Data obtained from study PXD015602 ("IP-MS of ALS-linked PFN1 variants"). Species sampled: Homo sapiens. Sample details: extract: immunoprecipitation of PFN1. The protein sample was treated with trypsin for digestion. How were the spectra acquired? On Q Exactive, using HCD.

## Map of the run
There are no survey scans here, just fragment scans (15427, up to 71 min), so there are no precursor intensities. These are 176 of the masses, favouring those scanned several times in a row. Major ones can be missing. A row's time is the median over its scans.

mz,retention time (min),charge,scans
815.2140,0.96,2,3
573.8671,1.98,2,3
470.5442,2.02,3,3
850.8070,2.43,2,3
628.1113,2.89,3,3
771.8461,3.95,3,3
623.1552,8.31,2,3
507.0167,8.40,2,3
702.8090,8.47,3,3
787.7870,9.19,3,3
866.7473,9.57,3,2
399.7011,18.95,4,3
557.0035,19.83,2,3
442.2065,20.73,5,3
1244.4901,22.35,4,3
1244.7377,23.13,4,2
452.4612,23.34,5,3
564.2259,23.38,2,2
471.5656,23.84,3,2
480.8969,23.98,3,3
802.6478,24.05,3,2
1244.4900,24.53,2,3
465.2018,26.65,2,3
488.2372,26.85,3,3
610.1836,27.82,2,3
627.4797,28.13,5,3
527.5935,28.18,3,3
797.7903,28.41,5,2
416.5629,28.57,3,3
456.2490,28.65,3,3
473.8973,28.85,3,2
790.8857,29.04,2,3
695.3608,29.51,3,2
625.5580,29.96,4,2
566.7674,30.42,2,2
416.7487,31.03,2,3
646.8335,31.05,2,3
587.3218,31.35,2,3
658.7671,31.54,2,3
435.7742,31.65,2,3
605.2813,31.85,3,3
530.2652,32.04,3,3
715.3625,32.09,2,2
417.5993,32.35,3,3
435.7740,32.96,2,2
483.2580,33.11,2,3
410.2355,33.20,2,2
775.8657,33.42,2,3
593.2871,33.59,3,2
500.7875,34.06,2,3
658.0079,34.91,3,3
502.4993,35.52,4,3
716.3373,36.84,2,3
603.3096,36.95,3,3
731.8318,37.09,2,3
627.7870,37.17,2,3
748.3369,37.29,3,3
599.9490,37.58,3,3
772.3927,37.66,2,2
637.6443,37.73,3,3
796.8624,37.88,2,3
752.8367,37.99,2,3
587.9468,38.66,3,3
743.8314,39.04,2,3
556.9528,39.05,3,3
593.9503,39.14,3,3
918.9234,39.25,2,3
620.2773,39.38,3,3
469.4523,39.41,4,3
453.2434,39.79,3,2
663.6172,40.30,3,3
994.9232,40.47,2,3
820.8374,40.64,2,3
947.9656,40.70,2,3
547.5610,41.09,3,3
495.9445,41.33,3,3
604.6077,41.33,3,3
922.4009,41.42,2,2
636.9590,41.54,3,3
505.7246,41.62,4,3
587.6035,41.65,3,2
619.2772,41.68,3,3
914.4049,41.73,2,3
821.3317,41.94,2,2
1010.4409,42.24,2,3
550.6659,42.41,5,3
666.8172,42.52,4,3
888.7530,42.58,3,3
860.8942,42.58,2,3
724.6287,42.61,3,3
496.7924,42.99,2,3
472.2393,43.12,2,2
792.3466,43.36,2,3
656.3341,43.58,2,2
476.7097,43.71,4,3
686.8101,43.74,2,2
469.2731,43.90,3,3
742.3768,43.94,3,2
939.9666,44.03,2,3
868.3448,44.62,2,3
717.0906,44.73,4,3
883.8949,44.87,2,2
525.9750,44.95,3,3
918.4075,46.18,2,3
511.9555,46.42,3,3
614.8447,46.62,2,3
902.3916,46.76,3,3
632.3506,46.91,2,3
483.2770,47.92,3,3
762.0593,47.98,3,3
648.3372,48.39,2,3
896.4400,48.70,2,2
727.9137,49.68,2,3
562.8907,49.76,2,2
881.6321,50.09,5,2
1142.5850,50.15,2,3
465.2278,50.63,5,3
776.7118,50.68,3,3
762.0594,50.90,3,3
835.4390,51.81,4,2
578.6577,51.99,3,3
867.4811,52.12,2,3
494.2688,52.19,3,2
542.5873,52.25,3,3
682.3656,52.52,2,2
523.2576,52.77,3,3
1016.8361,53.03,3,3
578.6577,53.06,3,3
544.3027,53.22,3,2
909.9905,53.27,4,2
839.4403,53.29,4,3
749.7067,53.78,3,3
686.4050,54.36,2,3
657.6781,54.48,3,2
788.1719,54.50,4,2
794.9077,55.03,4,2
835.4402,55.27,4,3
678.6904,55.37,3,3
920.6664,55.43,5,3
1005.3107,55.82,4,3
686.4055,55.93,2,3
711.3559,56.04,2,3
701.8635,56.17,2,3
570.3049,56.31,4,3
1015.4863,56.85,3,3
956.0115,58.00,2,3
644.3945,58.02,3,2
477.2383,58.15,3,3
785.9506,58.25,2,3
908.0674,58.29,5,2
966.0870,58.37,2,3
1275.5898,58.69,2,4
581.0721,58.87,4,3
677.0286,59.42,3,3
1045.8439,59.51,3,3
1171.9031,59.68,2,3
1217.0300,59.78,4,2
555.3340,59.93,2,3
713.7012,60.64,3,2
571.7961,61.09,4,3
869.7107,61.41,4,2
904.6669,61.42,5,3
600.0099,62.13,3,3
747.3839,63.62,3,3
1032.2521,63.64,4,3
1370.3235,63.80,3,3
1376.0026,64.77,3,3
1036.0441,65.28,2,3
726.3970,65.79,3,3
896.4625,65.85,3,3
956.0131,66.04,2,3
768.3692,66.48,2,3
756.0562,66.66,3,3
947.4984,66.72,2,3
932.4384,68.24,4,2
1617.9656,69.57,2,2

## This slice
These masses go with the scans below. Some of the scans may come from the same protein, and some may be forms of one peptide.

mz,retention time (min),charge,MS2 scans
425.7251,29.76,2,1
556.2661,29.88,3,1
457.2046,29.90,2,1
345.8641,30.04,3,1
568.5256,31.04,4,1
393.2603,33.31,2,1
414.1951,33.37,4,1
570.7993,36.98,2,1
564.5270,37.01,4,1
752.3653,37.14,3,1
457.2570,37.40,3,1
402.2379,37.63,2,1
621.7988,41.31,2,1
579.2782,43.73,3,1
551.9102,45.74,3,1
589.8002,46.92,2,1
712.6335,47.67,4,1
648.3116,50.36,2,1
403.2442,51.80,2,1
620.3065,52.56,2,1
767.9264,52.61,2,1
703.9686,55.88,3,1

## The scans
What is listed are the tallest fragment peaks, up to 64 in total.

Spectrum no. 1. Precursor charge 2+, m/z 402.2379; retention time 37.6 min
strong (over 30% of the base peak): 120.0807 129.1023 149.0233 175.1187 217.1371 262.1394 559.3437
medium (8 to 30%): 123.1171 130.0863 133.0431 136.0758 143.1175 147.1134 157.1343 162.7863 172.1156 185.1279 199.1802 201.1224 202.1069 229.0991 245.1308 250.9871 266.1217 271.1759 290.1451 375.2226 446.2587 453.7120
Call: MLIALDK
Match confidence: 0.99
From: Krev interaction trapped protein 1 (KRIT1, O00522)
Fragment assignments: 217.1371 = a2, 559.3437 = y5, 262.1394 = y2, 129.1023 = y1-H2O, 446.2587 = y4, 147.1134 = y1, 375.2226 = y3, 245.1308 = b2, 130.0863 = y1-NH3

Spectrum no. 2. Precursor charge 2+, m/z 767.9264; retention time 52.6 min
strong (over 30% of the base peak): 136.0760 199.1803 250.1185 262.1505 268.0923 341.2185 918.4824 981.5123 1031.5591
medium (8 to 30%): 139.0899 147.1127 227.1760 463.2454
Call: LLNYLLDNLSGTAK
Match confidence: 0.90
From: CCR4-NOT transcription complex subunit 6 (CNOT6, Q9ULM6)
Fragment assignments: 199.1803 = a2, 136.0760 = Imm-Y, 1031.5591 = y10, 341.2185 = b3, 918.4824 = y9, 463.2454 = y5, 227.1760 = b2, 147.1127 = y1

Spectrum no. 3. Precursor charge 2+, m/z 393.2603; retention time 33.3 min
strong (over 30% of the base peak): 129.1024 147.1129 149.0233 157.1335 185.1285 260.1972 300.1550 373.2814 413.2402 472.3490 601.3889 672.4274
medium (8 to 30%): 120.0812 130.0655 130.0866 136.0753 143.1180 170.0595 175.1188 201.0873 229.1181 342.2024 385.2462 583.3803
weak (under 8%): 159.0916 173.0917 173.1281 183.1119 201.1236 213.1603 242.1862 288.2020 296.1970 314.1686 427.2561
Call: LAEVILK
Match confidence: 0.99
From: Histone deacetylase 7 (HDAC7, Q8WUI4)
Fragment assignments: 157.1335 = a2, 672.4274 = y6, 260.1972 = y2, 601.3889 = y5, 185.1285 = b2, 300.1550 = internal-AEV, 147.1129 = y1, 129.1024 = y1-H2O, 413.2402 = b4, 373.2814 = y3, 472.3490 = y4, 229.1181 = internal-EV, 342.2024 = internal-EVI, 130.0866 = y1-NH3, 201.0873 = internal-AE, 583.3803 = y5-H2O, 385.2462 = a4, 242.1862 = y2-H2O, 201.1236 = internal-EV-CO, 314.1686 = b3, 173.0917 = internal-AE-CO, 213.1603 = internal-VI

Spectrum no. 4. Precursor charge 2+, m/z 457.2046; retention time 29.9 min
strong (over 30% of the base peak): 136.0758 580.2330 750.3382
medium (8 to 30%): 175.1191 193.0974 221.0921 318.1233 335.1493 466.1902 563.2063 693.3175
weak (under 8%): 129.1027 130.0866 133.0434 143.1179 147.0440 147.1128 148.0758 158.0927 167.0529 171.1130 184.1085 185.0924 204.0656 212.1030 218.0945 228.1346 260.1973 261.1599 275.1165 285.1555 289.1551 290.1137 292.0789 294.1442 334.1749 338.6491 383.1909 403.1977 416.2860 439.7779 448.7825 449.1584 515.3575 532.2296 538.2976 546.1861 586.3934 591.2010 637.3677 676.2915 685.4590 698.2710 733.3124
Call: YGLNMC[Carbamidomethyl]R
Match confidence: 0.99
From: Small ribosomal subunit protein uS14 (RPS29, P62273)
Fragment assignments: 136.0758 = Imm-Y, 750.3382 = y6, 580.2330 = y4, 221.0921 = b2, 693.3175 = y5, 466.1902 = y3, 175.1191 = y1, 563.2063 = y4-NH3, 335.1493 = y2, 318.1233 = y2-NH3, 193.0974 = a2, 143.1179 = internal-GL-CO, 733.3124 = y6-NH3, 228.1346 = internal-LN, 285.1555 = internal-GLN, 171.1130 = internal-GL, 676.2915 = y5-NH3, 334.1749 = b3, 158.0927 = y1-NH3, 292.0789 = internal-MC[Carbamidomethyl], 338.6491 = y5-NH3++, 133.0434 = Imm-C(cam)

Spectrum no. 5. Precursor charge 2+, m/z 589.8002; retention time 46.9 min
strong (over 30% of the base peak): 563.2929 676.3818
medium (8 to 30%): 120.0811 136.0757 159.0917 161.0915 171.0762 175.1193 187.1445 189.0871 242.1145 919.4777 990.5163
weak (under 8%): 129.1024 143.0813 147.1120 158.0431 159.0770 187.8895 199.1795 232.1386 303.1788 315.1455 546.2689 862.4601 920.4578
Call: TSAGWLPSFGR
Match confidence: 0.99
From: Centrosomal AT-AC splicing factor (CENATAC, Q86UT8)
Fragment assignments: 563.2929 = y5, 676.3818 = y6, 171.0762 = b2-H2O, 990.5163 = y9, 189.0871 = b2, 242.1145 = b3-H2O, 159.0917 = Imm-W, 120.0811 = Imm-F, 919.4777 = y8, 161.0915 = a2, 175.1193 = y1, 315.1455 = internal-AGW, 862.4601 = y7, 159.0770 = internal-SA, 546.2689 = y5-NH3, 232.1386 = y2

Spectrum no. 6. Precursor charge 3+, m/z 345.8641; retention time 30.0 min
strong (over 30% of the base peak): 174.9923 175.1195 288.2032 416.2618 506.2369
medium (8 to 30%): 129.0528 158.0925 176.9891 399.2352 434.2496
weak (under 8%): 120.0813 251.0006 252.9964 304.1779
Call: RFSDIQIR via the M+1 peak
Match confidence: 0.99
From: C-1-tetrahydrofolate synthase, cytoplasmic (MTHFD1, P11586)
Fragment assignments: 506.2369 = b4, 288.2032 = y2, 175.1195 = y1, 416.2618 = y3, 399.2352 = y3-NH3, 158.0925 = y1-NH3, 304.1779 = b2, 120.0813 = Imm-F

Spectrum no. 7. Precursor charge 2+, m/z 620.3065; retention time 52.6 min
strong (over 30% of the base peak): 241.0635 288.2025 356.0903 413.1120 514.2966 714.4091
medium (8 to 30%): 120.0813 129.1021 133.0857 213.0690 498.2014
Call: C[Pyro-carbamidomethyl]PDGISIPELR
Match confidence: 0.75
Other candidates: none of these (0.25)
From: BTB/POZ domain-containing protein 10 (BTBD10, Q9BSF8), if the peptide is right
Fragment assignments: 714.4091 = y6, 413.1120 = b4, 514.2966 = y4, 288.2025 = y2, 356.0903 = b3, 241.0635 = b2, 213.0690 = a2

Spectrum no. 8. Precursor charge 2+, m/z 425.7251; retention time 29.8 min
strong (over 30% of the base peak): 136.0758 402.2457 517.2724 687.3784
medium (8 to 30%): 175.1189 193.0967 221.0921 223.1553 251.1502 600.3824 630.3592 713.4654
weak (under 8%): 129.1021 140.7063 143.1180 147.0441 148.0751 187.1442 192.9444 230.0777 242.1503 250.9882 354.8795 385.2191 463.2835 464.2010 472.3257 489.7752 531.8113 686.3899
Call: YGIN[Deamidated]NIR
Match confidence: 0.99
From: Phenylalanine--tRNA ligase alpha subunit (FARSA, Q9Y285)
Fragment assignments: 136.0758 = Imm-Y, 517.2724 = y4, 687.3784 = y6, 402.2457 = y3, 630.3592 = y5, 175.1189 = y1, 221.0921 = b2, 193.0967 = a2, 385.2191 = y3-NH3, 230.0777 = internal-N[Deamidated]N

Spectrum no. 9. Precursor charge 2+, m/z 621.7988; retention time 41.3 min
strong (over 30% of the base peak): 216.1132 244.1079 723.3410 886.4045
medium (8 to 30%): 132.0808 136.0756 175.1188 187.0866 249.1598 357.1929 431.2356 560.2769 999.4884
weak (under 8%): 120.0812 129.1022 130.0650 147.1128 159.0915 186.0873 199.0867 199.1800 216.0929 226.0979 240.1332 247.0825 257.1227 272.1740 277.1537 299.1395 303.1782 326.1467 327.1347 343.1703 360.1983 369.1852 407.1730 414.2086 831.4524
Call: GWLYYEAGQR
Match confidence: 0.99
From: Plectin (PLEC, Q15149)
Fragment assignments: 244.1079 = b2, 886.4045 = y7, 723.3410 = y6, 216.1132 = a2, 431.2356 = y4, 999.4884 = y8, 560.2769 = y5, 357.1929 = b3, 249.1598 = internal-LY-CO, 136.0756 = Imm-Y, 175.1188 = y1, 360.1983 = y3, 277.1537 = internal-LY, 159.0915 = Imm-W, 414.2086 = y4-NH3, 299.1395 = internal-YY-CO, 343.1703 = y3-NH3, 327.1347 = internal-YY, 186.0873 = internal-GQ, 226.0979 = b2-H2O, 303.1782 = y2, 257.1227 = internal-AGQ

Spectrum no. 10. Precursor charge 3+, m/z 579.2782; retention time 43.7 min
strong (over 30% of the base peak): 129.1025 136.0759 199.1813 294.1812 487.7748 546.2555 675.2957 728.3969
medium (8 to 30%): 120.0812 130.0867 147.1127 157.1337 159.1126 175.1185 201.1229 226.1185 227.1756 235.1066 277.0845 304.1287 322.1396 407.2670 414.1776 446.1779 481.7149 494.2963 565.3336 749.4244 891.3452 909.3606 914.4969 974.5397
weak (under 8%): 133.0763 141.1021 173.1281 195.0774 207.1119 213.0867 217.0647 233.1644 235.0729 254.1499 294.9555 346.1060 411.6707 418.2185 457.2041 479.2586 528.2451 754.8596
Call: KGDSSAEM[Oxidation]SVYASLFK
Match confidence: 0.99
From: Mitogen-activated protein kinase kinase kinase 20 (MAP3K20, Q9NYL2)
Fragment assignments: 728.3969 = y6, 675.2957 = b7, 294.1812 = y2, 136.0759 = Imm-Y, 546.2555 = b6, 129.1025 = y1-H2O, 565.3336 = y5, 494.2963 = y4, 120.0812 = Imm-F, 909.3606 = b9, 277.0845 = internal-EM[Oxidation], 891.3452 = b9-H2O, 322.1396 = internal-YAS, 147.1127 = y1, 446.1779 = b9-H2O++, 201.1229 = internal-SL, 304.1287 = internal-YAS-H2O, 130.0867 = y1-NH3, 235.1066 = internal-YA, 914.4969 = y8, 407.2670 = y3, 217.0647 = internal-M[Oxidation]S-H2O, 457.2041 = b5-H2O, 411.6707 = b8++, 528.2451 = b6-H2O, 235.0729 = internal-M[Oxidation]S, 173.1281 = internal-SL-CO, 207.1119 = internal-YA-CO

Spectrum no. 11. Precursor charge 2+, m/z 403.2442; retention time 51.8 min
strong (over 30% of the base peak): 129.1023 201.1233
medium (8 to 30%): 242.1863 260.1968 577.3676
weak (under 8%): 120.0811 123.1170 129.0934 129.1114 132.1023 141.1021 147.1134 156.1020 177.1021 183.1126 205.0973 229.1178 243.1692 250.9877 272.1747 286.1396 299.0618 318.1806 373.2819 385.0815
Call: DIGFIKL
Match confidence: 0.98
From: Small ribosomal subunit protein uS14 (RPS29, P62273)
Fragment assignments: 201.1233 = a2, 260.1968 = y2, 577.3676 = y5, 242.1863 = y2-H2O, 229.1178 = b2, 205.0973 = internal-GF, 318.1806 = internal-IGF, 177.1021 = internal-GF-CO, 373.2819 = y3, 120.0811 = Imm-F, 286.1396 = b3, 243.1692 = y2-NH3, 132.1023 = y1

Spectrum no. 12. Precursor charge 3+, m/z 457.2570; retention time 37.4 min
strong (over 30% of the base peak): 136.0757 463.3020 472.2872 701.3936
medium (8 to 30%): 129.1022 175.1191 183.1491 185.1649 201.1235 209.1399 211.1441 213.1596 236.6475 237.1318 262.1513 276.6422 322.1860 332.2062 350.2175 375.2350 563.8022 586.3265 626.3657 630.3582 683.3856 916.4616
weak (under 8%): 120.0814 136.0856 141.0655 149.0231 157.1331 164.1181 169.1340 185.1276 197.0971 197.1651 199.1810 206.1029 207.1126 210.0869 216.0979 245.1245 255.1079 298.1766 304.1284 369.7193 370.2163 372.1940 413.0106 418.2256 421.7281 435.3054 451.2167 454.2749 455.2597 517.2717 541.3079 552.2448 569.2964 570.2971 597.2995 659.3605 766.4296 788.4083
Call: HVLLYGTNPLSR
Match confidence: 0.99
From: Histone deacetylase 7 (HDAC7, Q8WUI4)
Fragment assignments: 472.2872 = y4, 136.0757 = Imm-Y, 463.3020 = b4, 183.1491 = internal-PL-CO, 350.2175 = b3, 237.1318 = b2, 175.1191 = y1, 185.1649 = internal-VL-CO, 375.2350 = y3, 209.1399 = a2, 236.6475 = y4++, 332.2062 = b3-H2O, 586.3265 = y5, 262.1513 = y2, 201.1235 = internal-LS, 626.3657 = b5, 683.3856 = b6, 211.1441 = internal-PL, 213.1596 = internal-VL, 435.3054 = a4, 766.4296 = b7-H2O, 455.2597 = y4-NH3, 454.2749 = y4-H2O, 216.0979 = internal-TN, 298.1766 = internal-PLS, 245.1245 = y2-NH3

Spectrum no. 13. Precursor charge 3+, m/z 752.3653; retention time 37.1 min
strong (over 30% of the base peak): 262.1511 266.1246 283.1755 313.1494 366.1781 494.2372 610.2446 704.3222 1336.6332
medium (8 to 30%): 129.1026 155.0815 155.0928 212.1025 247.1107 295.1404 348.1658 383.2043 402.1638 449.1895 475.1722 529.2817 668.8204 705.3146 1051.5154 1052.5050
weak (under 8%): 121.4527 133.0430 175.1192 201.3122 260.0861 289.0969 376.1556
Call: DLHQPNTIPGMPLHPETDSR
Match confidence: 0.90
From: Mitogen-activated protein kinase kinase kinase 20 (MAP3K20, Q9NYL2)
Fragment assignments: 262.1511 = y2, 366.1781 = b3, 266.1246 = internal-HQ, 494.2372 = b4, 704.3222 = y6, 313.1494 = internal-PNT, 1336.6332 = y12, 1051.5154 = y9, 155.0815 = internal-PG, 295.1404 = internal-PNT-H2O, 668.8204 = y12++, 212.1025 = internal-PN, 348.1658 = b3-H2O, 175.1192 = y1

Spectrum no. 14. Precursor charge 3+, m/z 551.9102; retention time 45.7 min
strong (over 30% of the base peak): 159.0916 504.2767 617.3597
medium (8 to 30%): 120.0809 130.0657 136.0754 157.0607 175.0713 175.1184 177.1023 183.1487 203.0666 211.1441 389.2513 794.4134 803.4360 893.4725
Call: SDSSADC[Carbamidomethyl]QWLDTLR
Match confidence: 0.90
From: Mitogen-activated protein kinase kinase kinase 20 (MAP3K20, Q9NYL2)
Fragment assignments: 159.0916 = Imm-W, 504.2767 = y4, 617.3597 = y5, 389.2513 = y3, 175.1184 = y1, 803.4360 = y6, 175.0713 = a2, 203.0666 = b2

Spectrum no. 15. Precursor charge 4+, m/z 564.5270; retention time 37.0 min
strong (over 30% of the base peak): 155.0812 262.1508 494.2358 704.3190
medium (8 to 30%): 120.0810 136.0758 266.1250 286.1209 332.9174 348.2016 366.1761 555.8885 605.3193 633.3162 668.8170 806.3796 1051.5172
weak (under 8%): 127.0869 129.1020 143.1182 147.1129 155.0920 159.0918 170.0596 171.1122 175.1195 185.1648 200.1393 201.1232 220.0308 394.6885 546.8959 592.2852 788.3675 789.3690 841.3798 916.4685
The same neutral mass as scan 13, in a different charge state and at about the same time. Recurring here: that scan's b3, b4, y1, y2, y6, y9 and y12++.
Call: DLHQPNTIPGMPLHPETDSR
Match confidence: 0.90
From: Mitogen-activated protein kinase kinase kinase 20 (MAP3K20, Q9NYL2)
Fragment assignments: 262.1508 = y2, 704.3190 = y6, 155.0812 = internal-PG, 494.2358 = b4, 633.3162 = internal-PGMPLH, 1051.5172 = y9, 668.8170 = y12++, 266.1250 = internal-HQ, 366.1761 = b3, 806.3796 = b7, 348.2016 = internal-PLH, 286.1209 = internal-PGM, 841.3798 = y7, 175.1195 = y1, 201.1232 = a2, 788.3675 = b7-H2O, 394.6885 = b7-H2O++, 127.0869 = internal-PG-CO

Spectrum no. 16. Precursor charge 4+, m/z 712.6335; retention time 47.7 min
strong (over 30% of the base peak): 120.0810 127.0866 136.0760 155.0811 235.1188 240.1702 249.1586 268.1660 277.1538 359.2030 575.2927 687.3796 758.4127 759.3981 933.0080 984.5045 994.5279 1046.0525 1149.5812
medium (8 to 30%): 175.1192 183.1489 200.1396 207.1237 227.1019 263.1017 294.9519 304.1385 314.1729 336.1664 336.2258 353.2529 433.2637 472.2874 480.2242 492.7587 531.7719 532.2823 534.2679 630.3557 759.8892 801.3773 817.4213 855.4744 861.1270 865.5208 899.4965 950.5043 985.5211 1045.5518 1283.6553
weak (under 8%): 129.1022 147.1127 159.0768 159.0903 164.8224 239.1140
Call: GPILGSPHTPLFLPHGLEPEAGGTLPSR
Match confidence: 0.90
From: Histone deacetylase 7 (HDAC7, Q8WUI4)
Fragment assignments: 155.0811 = b2, 359.2030 = y3, 984.5045 = y10, 127.0866 = a2, 268.1660 = b3, 235.1188 = internal-PH, 687.3796 = y7, 758.4127 = y8, 120.0810 = Imm-F, 1046.0525 = b20++ isotope, 994.5279 = y19++, 759.3981 = y15++, 240.1702 = a3, 472.2874 = y4, 1283.6553 = y13, 492.7587 = y10++, 630.3557 = y6, 1045.5518 = b20++, 985.5211 = y19-H2O++, 175.1192 = y1, 336.1664 = internal-PHT, 227.1019 = internal-EP, 207.1237 = internal-PH-CO, 534.2679 = internal-PHGLE, 239.1140 = internal-HT, 159.0768 = internal-GT

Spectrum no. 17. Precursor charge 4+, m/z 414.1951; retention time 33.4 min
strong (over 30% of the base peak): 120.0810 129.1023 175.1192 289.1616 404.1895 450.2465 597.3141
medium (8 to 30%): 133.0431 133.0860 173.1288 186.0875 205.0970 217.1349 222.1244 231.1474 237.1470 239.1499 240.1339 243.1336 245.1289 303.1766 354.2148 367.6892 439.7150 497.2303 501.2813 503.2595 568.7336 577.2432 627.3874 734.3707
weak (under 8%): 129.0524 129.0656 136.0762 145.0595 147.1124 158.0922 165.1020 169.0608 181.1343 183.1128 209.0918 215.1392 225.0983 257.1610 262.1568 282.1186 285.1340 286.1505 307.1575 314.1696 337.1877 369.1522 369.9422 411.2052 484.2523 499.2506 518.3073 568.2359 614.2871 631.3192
Call: KQPFC[Carbamidomethyl]DGSHFFQR
Match confidence: 0.99
From: CDGSH iron-sulfur domain-containing protein 3, mitochondrial (CISD3, P0C7P0)
Fragment assignments: 120.0810 = b2-H2O++, 597.3141 = y4, 175.1192 = y1, 450.2465 = y3, 367.6892 = y5++, 133.0431 = Imm-C(cam), 497.2303 = y8++, 439.7150 = y7++, 240.1339 = b2-NH3, 354.2148 = b3, 217.1349 = internal-PF-CO, 239.1499 = b2-H2O, 734.3707 = y5, 303.1766 = y2, 245.1289 = internal-PF, 501.2813 = b4, 577.2432 = y9++, 568.7336 = y9-NH3++, 158.0922 = y1-NH3, 484.2523 = b4-NH3, 337.1877 = b3-NH3, 411.2052 = y6++, 568.2359 = y9-H2O++, 257.1610 = b2, 225.0983 = internal-SH, 282.1186 = internal-GSH, 285.1340 = internal-HF, 286.1505 = y2-NH3, 145.0595 = internal-GS

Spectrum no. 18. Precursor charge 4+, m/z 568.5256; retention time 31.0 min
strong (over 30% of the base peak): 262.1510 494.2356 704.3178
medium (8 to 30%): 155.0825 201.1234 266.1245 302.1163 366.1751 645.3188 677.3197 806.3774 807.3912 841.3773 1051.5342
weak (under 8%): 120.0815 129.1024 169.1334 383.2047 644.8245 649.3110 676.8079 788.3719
Against scan 15, this peptide measures about 15.99 Da heavier. The peaks in common include scan 15's b3, b4, b7, y2, y6 and y7. Shifted by that mass, divided by the ion's charge: scan 15's y12++ to 676.8079.
Call: DLHQPNTIPGM[Oxidation]PLHPETDSR
Match confidence: 0.90
From: Mitogen-activated protein kinase kinase kinase 20 (MAP3K20, Q9NYL2)
Fragment assignments: 262.1510 = y2, 704.3178 = y6, 494.2356 = b4, 302.1163 = internal-PGM[Oxidation], 266.1245 = internal-HQ, 806.3774 = b7, 155.0825 = internal-PG, 366.1751 = b3, 841.3773 = y7, 201.1234 = a2, 676.8079 = y12++, 788.3719 = b7-H2O, 649.3110 = internal-PGM[Oxidation]PLH

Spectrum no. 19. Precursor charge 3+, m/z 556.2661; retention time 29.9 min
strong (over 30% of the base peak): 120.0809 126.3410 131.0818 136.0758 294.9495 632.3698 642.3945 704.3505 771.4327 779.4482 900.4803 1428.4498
Call: VC[Carbamidomethyl]SESSTHFATLTAR
Match confidence: 0.60
Other candidates: none of these (0.40)
From: Krev interaction trapped protein 1 (KRIT1, O00522), if the peptide is right
Fragment assignments: 632.3698 = y6, 779.4482 = y7, 704.3505 = y13++, 120.0809 = Imm-F

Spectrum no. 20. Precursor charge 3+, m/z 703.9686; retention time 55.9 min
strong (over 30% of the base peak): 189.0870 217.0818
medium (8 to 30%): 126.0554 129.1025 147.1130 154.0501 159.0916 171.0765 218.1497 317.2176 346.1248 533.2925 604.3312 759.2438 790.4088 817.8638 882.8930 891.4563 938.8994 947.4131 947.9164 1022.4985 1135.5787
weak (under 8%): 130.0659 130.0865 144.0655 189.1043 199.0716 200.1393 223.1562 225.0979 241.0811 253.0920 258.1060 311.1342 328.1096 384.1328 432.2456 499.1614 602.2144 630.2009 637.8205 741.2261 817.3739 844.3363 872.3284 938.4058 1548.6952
Call: SEEMDMDHIMTWATDVAK
Match confidence: 0.99
From: Mitogen-activated protein kinase kinase kinase 20 (MAP3K20, Q9NYL2)
Fragment assignments: 189.0870 = a2, 217.0818 = b2, 218.1497 = y2, 1022.4985 = y9, 947.9164 = y16++ isotope, 938.8994 = y16-NH3++, 346.1248 = b3, 159.0916 = Imm-W, 604.3312 = y6, 790.4088 = y7, 947.4131 = y16++, 147.1130 = y1, 891.4563 = y8, 882.8930 = y15++, 533.2925 = y5, 1135.5787 = y10, 317.2176 = y3, 129.1025 = y1-H2O, 199.0716 = b2-H2O, 938.4058 = y16-H2O++, 130.0865 = y1-NH3, 384.1328 = internal-MDH, 817.3739 = y14++, 432.2456 = y4, 499.1614 = internal-DMDH, 200.1393 = y2-H2O, 253.0920 = internal-DH, 225.0979 = internal-DH-CO

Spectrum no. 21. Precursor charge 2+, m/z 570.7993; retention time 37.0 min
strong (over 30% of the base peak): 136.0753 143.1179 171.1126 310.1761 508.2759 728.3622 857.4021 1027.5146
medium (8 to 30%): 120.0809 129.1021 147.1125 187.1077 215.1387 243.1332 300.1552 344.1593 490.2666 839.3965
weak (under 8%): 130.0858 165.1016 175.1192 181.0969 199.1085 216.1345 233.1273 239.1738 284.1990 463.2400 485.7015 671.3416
Call: LGIEGYPTYK
Match confidence: 0.99
From: BTB/POZ domain-containing protein 10 (BTBD10, Q9BSF8)
Fragment assignments: 508.2759 = y4, 857.4021 = y7, 728.3622 = y6, 310.1761 = y2, 136.0753 = Imm-Y, 1027.5146 = y9, 143.1179 = a2, 171.1126 = b2, 215.1387 = internal-IE-CO, 839.3965 = y7-H2O, 243.1332 = internal-IE, 129.1021 = y1-H2O, 490.2666 = y4-H2O, 300.1552 = internal-GIE, 147.1125 = y1, 671.3416 = y5, 284.1990 = b3, 199.1085 = internal-PT, 130.0858 = y1-NH3, 181.0969 = internal-PT-H2O

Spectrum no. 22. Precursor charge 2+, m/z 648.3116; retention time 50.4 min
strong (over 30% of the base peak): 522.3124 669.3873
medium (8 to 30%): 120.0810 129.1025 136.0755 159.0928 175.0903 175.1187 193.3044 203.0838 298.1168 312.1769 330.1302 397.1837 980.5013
Call: [Gln->pyro-Glu]-QWVDDFPLHR
Match confidence: 0.99
From: Krev interaction trapped protein 1 (KRIT1, O00522)
Fragment assignments: 522.3124 = y4, 669.3873 = y5, 980.5013 = y8-H2O, 175.1187 = y1, 120.0810 = Imm-F, 298.1168 = b2, 397.1837 = b3, 330.1302 = internal-VDD, 312.1769 = y2, 159.0928 = Imm-W

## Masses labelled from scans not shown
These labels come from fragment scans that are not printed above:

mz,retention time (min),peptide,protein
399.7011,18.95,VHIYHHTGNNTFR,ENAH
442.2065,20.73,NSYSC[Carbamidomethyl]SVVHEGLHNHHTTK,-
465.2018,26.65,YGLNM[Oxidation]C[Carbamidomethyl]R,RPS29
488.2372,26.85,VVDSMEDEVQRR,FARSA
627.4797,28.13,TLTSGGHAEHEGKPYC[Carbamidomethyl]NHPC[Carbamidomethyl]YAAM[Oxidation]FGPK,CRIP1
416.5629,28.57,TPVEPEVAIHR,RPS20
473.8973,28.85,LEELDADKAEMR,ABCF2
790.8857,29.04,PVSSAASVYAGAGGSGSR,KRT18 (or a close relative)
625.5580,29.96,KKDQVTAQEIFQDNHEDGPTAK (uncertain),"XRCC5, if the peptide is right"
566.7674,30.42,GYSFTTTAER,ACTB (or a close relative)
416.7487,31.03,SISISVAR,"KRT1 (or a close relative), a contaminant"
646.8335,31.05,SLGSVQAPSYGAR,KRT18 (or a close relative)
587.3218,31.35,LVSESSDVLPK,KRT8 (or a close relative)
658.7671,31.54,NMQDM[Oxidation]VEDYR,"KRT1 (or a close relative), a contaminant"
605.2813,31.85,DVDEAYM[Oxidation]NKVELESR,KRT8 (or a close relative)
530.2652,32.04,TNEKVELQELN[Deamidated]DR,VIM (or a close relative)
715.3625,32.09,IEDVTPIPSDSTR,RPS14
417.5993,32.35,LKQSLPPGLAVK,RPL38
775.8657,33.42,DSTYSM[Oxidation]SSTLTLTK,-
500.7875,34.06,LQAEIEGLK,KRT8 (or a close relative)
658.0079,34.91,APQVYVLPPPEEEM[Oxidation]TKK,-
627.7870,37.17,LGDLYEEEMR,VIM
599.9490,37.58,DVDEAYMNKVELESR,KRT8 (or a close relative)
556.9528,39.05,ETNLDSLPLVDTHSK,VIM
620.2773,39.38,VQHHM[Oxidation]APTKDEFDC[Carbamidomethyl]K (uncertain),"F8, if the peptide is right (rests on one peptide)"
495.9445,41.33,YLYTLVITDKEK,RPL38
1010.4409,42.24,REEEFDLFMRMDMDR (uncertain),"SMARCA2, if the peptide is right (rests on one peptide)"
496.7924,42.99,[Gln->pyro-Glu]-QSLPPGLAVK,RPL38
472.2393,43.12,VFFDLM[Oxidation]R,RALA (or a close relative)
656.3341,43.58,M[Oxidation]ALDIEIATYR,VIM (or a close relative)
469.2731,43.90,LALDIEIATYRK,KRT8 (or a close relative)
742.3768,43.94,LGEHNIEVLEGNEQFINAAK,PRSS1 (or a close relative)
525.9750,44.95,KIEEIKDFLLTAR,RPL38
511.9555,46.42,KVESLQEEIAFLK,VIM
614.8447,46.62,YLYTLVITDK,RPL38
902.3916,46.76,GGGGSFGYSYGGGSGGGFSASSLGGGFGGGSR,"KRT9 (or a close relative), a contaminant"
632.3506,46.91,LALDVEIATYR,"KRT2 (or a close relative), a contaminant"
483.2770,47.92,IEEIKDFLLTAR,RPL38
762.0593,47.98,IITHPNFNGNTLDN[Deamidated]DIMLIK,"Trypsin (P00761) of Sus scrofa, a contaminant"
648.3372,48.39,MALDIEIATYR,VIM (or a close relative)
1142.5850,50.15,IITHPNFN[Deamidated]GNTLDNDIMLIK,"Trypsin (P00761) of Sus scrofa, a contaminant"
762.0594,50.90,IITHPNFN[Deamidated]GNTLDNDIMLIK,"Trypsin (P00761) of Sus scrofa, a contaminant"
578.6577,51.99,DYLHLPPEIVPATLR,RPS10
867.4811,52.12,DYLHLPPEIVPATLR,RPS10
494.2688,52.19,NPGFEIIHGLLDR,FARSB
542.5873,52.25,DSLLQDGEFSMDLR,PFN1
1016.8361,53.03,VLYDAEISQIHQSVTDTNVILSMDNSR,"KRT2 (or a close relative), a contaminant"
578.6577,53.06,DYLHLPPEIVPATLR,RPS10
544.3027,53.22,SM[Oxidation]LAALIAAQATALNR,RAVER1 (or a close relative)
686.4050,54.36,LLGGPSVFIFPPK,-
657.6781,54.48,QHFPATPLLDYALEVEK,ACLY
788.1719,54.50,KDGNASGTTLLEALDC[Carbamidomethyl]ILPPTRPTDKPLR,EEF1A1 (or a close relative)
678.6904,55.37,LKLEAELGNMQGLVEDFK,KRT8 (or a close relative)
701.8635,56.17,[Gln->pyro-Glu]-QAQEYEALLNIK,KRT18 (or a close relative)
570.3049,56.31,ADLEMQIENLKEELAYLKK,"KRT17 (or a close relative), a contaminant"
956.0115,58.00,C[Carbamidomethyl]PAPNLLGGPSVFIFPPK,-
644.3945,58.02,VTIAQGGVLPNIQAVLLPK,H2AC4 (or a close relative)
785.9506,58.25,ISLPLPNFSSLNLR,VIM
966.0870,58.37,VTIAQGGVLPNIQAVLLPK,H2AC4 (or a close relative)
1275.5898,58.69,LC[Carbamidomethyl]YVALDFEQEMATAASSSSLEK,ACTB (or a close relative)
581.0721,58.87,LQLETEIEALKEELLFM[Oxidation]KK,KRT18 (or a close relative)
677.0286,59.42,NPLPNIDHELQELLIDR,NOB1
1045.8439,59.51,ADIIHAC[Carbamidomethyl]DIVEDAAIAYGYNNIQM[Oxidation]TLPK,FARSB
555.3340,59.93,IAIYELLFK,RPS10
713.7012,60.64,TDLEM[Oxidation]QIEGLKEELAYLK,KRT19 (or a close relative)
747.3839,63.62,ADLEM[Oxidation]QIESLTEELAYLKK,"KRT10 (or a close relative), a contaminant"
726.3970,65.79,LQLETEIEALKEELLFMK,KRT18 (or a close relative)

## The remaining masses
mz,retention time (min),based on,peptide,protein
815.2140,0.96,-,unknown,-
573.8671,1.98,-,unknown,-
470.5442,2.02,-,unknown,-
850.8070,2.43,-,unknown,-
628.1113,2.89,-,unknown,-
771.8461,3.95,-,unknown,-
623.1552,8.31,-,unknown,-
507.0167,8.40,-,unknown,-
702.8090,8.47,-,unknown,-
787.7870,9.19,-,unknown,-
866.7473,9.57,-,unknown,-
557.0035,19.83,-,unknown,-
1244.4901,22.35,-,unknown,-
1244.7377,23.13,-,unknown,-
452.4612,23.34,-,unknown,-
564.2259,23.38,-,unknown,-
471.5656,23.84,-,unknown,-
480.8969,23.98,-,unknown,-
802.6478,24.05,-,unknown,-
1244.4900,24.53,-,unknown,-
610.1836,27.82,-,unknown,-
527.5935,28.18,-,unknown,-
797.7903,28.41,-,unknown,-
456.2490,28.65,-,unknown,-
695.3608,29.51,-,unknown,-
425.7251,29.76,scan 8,YGIN[Deamidated]NIR,FARSA
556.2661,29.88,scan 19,VC[Carbamidomethyl]SESSTHFATLTAR (uncertain),"KRIT1, if the peptide is right"
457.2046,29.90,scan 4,YGLNMC[Carbamidomethyl]R,RPS29
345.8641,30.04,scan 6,RFSDIQIR via the M+1 peak,MTHFD1
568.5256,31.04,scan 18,DLHQPNTIPGM[Oxidation]PLHPETDSR,MAP3K20
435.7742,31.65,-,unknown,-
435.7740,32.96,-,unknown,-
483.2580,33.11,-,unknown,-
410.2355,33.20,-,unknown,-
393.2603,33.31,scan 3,LAEVILK,HDAC7
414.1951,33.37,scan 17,KQPFC[Carbamidomethyl]DGSHFFQR,CISD3
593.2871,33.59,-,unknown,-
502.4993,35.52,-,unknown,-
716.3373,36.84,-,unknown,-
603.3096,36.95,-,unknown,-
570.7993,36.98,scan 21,LGIEGYPTYK,BTBD10
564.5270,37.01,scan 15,DLHQPNTIPGMPLHPETDSR,MAP3K20
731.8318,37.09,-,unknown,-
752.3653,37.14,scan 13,DLHQPNTIPGMPLHPETDSR,MAP3K20
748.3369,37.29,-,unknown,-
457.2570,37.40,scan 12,HVLLYGTNPLSR,HDAC7
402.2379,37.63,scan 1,MLIALDK,KRIT1
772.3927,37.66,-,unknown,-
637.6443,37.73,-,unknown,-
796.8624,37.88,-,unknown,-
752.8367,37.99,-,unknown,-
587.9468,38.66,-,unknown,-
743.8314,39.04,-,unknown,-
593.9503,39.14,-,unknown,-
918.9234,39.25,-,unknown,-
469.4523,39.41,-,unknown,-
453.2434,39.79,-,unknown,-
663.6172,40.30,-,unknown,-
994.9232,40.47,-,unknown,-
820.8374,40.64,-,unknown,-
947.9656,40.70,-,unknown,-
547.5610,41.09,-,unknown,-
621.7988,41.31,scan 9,GWLYYEAGQR,PLEC
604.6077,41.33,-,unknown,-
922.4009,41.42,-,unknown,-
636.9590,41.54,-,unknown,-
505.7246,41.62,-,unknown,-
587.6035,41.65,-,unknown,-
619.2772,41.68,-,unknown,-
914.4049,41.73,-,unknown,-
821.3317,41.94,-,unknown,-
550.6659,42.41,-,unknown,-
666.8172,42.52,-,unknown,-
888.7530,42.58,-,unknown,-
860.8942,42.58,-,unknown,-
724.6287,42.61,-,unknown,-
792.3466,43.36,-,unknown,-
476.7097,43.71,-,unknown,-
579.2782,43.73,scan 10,KGDSSAEM[Oxidation]SVYASLFK,MAP3K20
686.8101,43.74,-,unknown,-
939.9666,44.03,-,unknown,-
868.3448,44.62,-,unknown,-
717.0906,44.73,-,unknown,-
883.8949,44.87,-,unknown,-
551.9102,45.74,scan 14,SDSSADC[Carbamidomethyl]QWLDTLR,MAP3K20
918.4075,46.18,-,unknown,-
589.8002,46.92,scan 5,TSAGWLPSFGR,CENATAC
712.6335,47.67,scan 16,GPILGSPHTPLFLPHGLEPEAGGTLPSR,HDAC7
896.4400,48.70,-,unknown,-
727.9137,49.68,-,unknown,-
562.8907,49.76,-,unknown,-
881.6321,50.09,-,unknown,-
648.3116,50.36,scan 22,[Gln->pyro-Glu]-QWVDDFPLHR,KRIT1
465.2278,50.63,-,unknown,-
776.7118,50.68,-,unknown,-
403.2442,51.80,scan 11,DIGFIKL,RPS29
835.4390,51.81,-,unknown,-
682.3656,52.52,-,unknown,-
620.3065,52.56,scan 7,C[Pyro-carbamidomethyl]PDGISIPELR (uncertain),"BTBD10, if the peptide is right"
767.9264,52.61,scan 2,LLNYLLDNLSGTAK,CNOT6
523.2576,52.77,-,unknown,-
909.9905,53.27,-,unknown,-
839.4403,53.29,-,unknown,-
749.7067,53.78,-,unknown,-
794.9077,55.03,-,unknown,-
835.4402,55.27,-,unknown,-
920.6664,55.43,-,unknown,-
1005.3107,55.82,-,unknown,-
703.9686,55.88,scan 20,SEEMDMDHIMTWATDVAK,MAP3K20
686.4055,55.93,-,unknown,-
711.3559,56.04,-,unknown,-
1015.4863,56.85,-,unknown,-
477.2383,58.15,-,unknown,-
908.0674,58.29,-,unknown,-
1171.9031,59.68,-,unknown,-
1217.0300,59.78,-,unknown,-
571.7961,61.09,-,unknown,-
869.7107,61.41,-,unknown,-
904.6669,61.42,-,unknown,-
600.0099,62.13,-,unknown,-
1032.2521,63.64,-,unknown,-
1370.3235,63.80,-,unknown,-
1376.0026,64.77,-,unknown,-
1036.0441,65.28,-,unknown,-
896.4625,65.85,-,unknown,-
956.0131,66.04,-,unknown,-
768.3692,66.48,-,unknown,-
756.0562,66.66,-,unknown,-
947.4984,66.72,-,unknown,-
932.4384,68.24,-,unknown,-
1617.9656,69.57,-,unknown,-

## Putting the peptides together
- Scans 1 and 22: 2 peptides of Krev interaction trapped protein 1 (KRIT1, O00522). These scans cover residues 156-162 and 285-294 of its 736 residues. Scan 19 may belong here too.
- Scans 3, 12 and 16: 3 peptides of Histone deacetylase 7 (HDAC7, Q8WUI4). These scans cover residues 89-95, 278-305 and 585-596 of its 952 residues.
- Scans 4 and 11: 2 peptides of Small ribosomal subunit protein uS14 (RPS29, P62273). These scans cover residues 34-40 and 49-55 of its 56 residues.
- Scans 10, 13, 14, 15, 18 and 20: 4 peptides of Mitogen-activated protein kinase kinase kinase 20 (MAP3K20, Q9NYL2). These scans cover residues 99-116, 354-369, 565-578 and 736-755 of its 800 residues.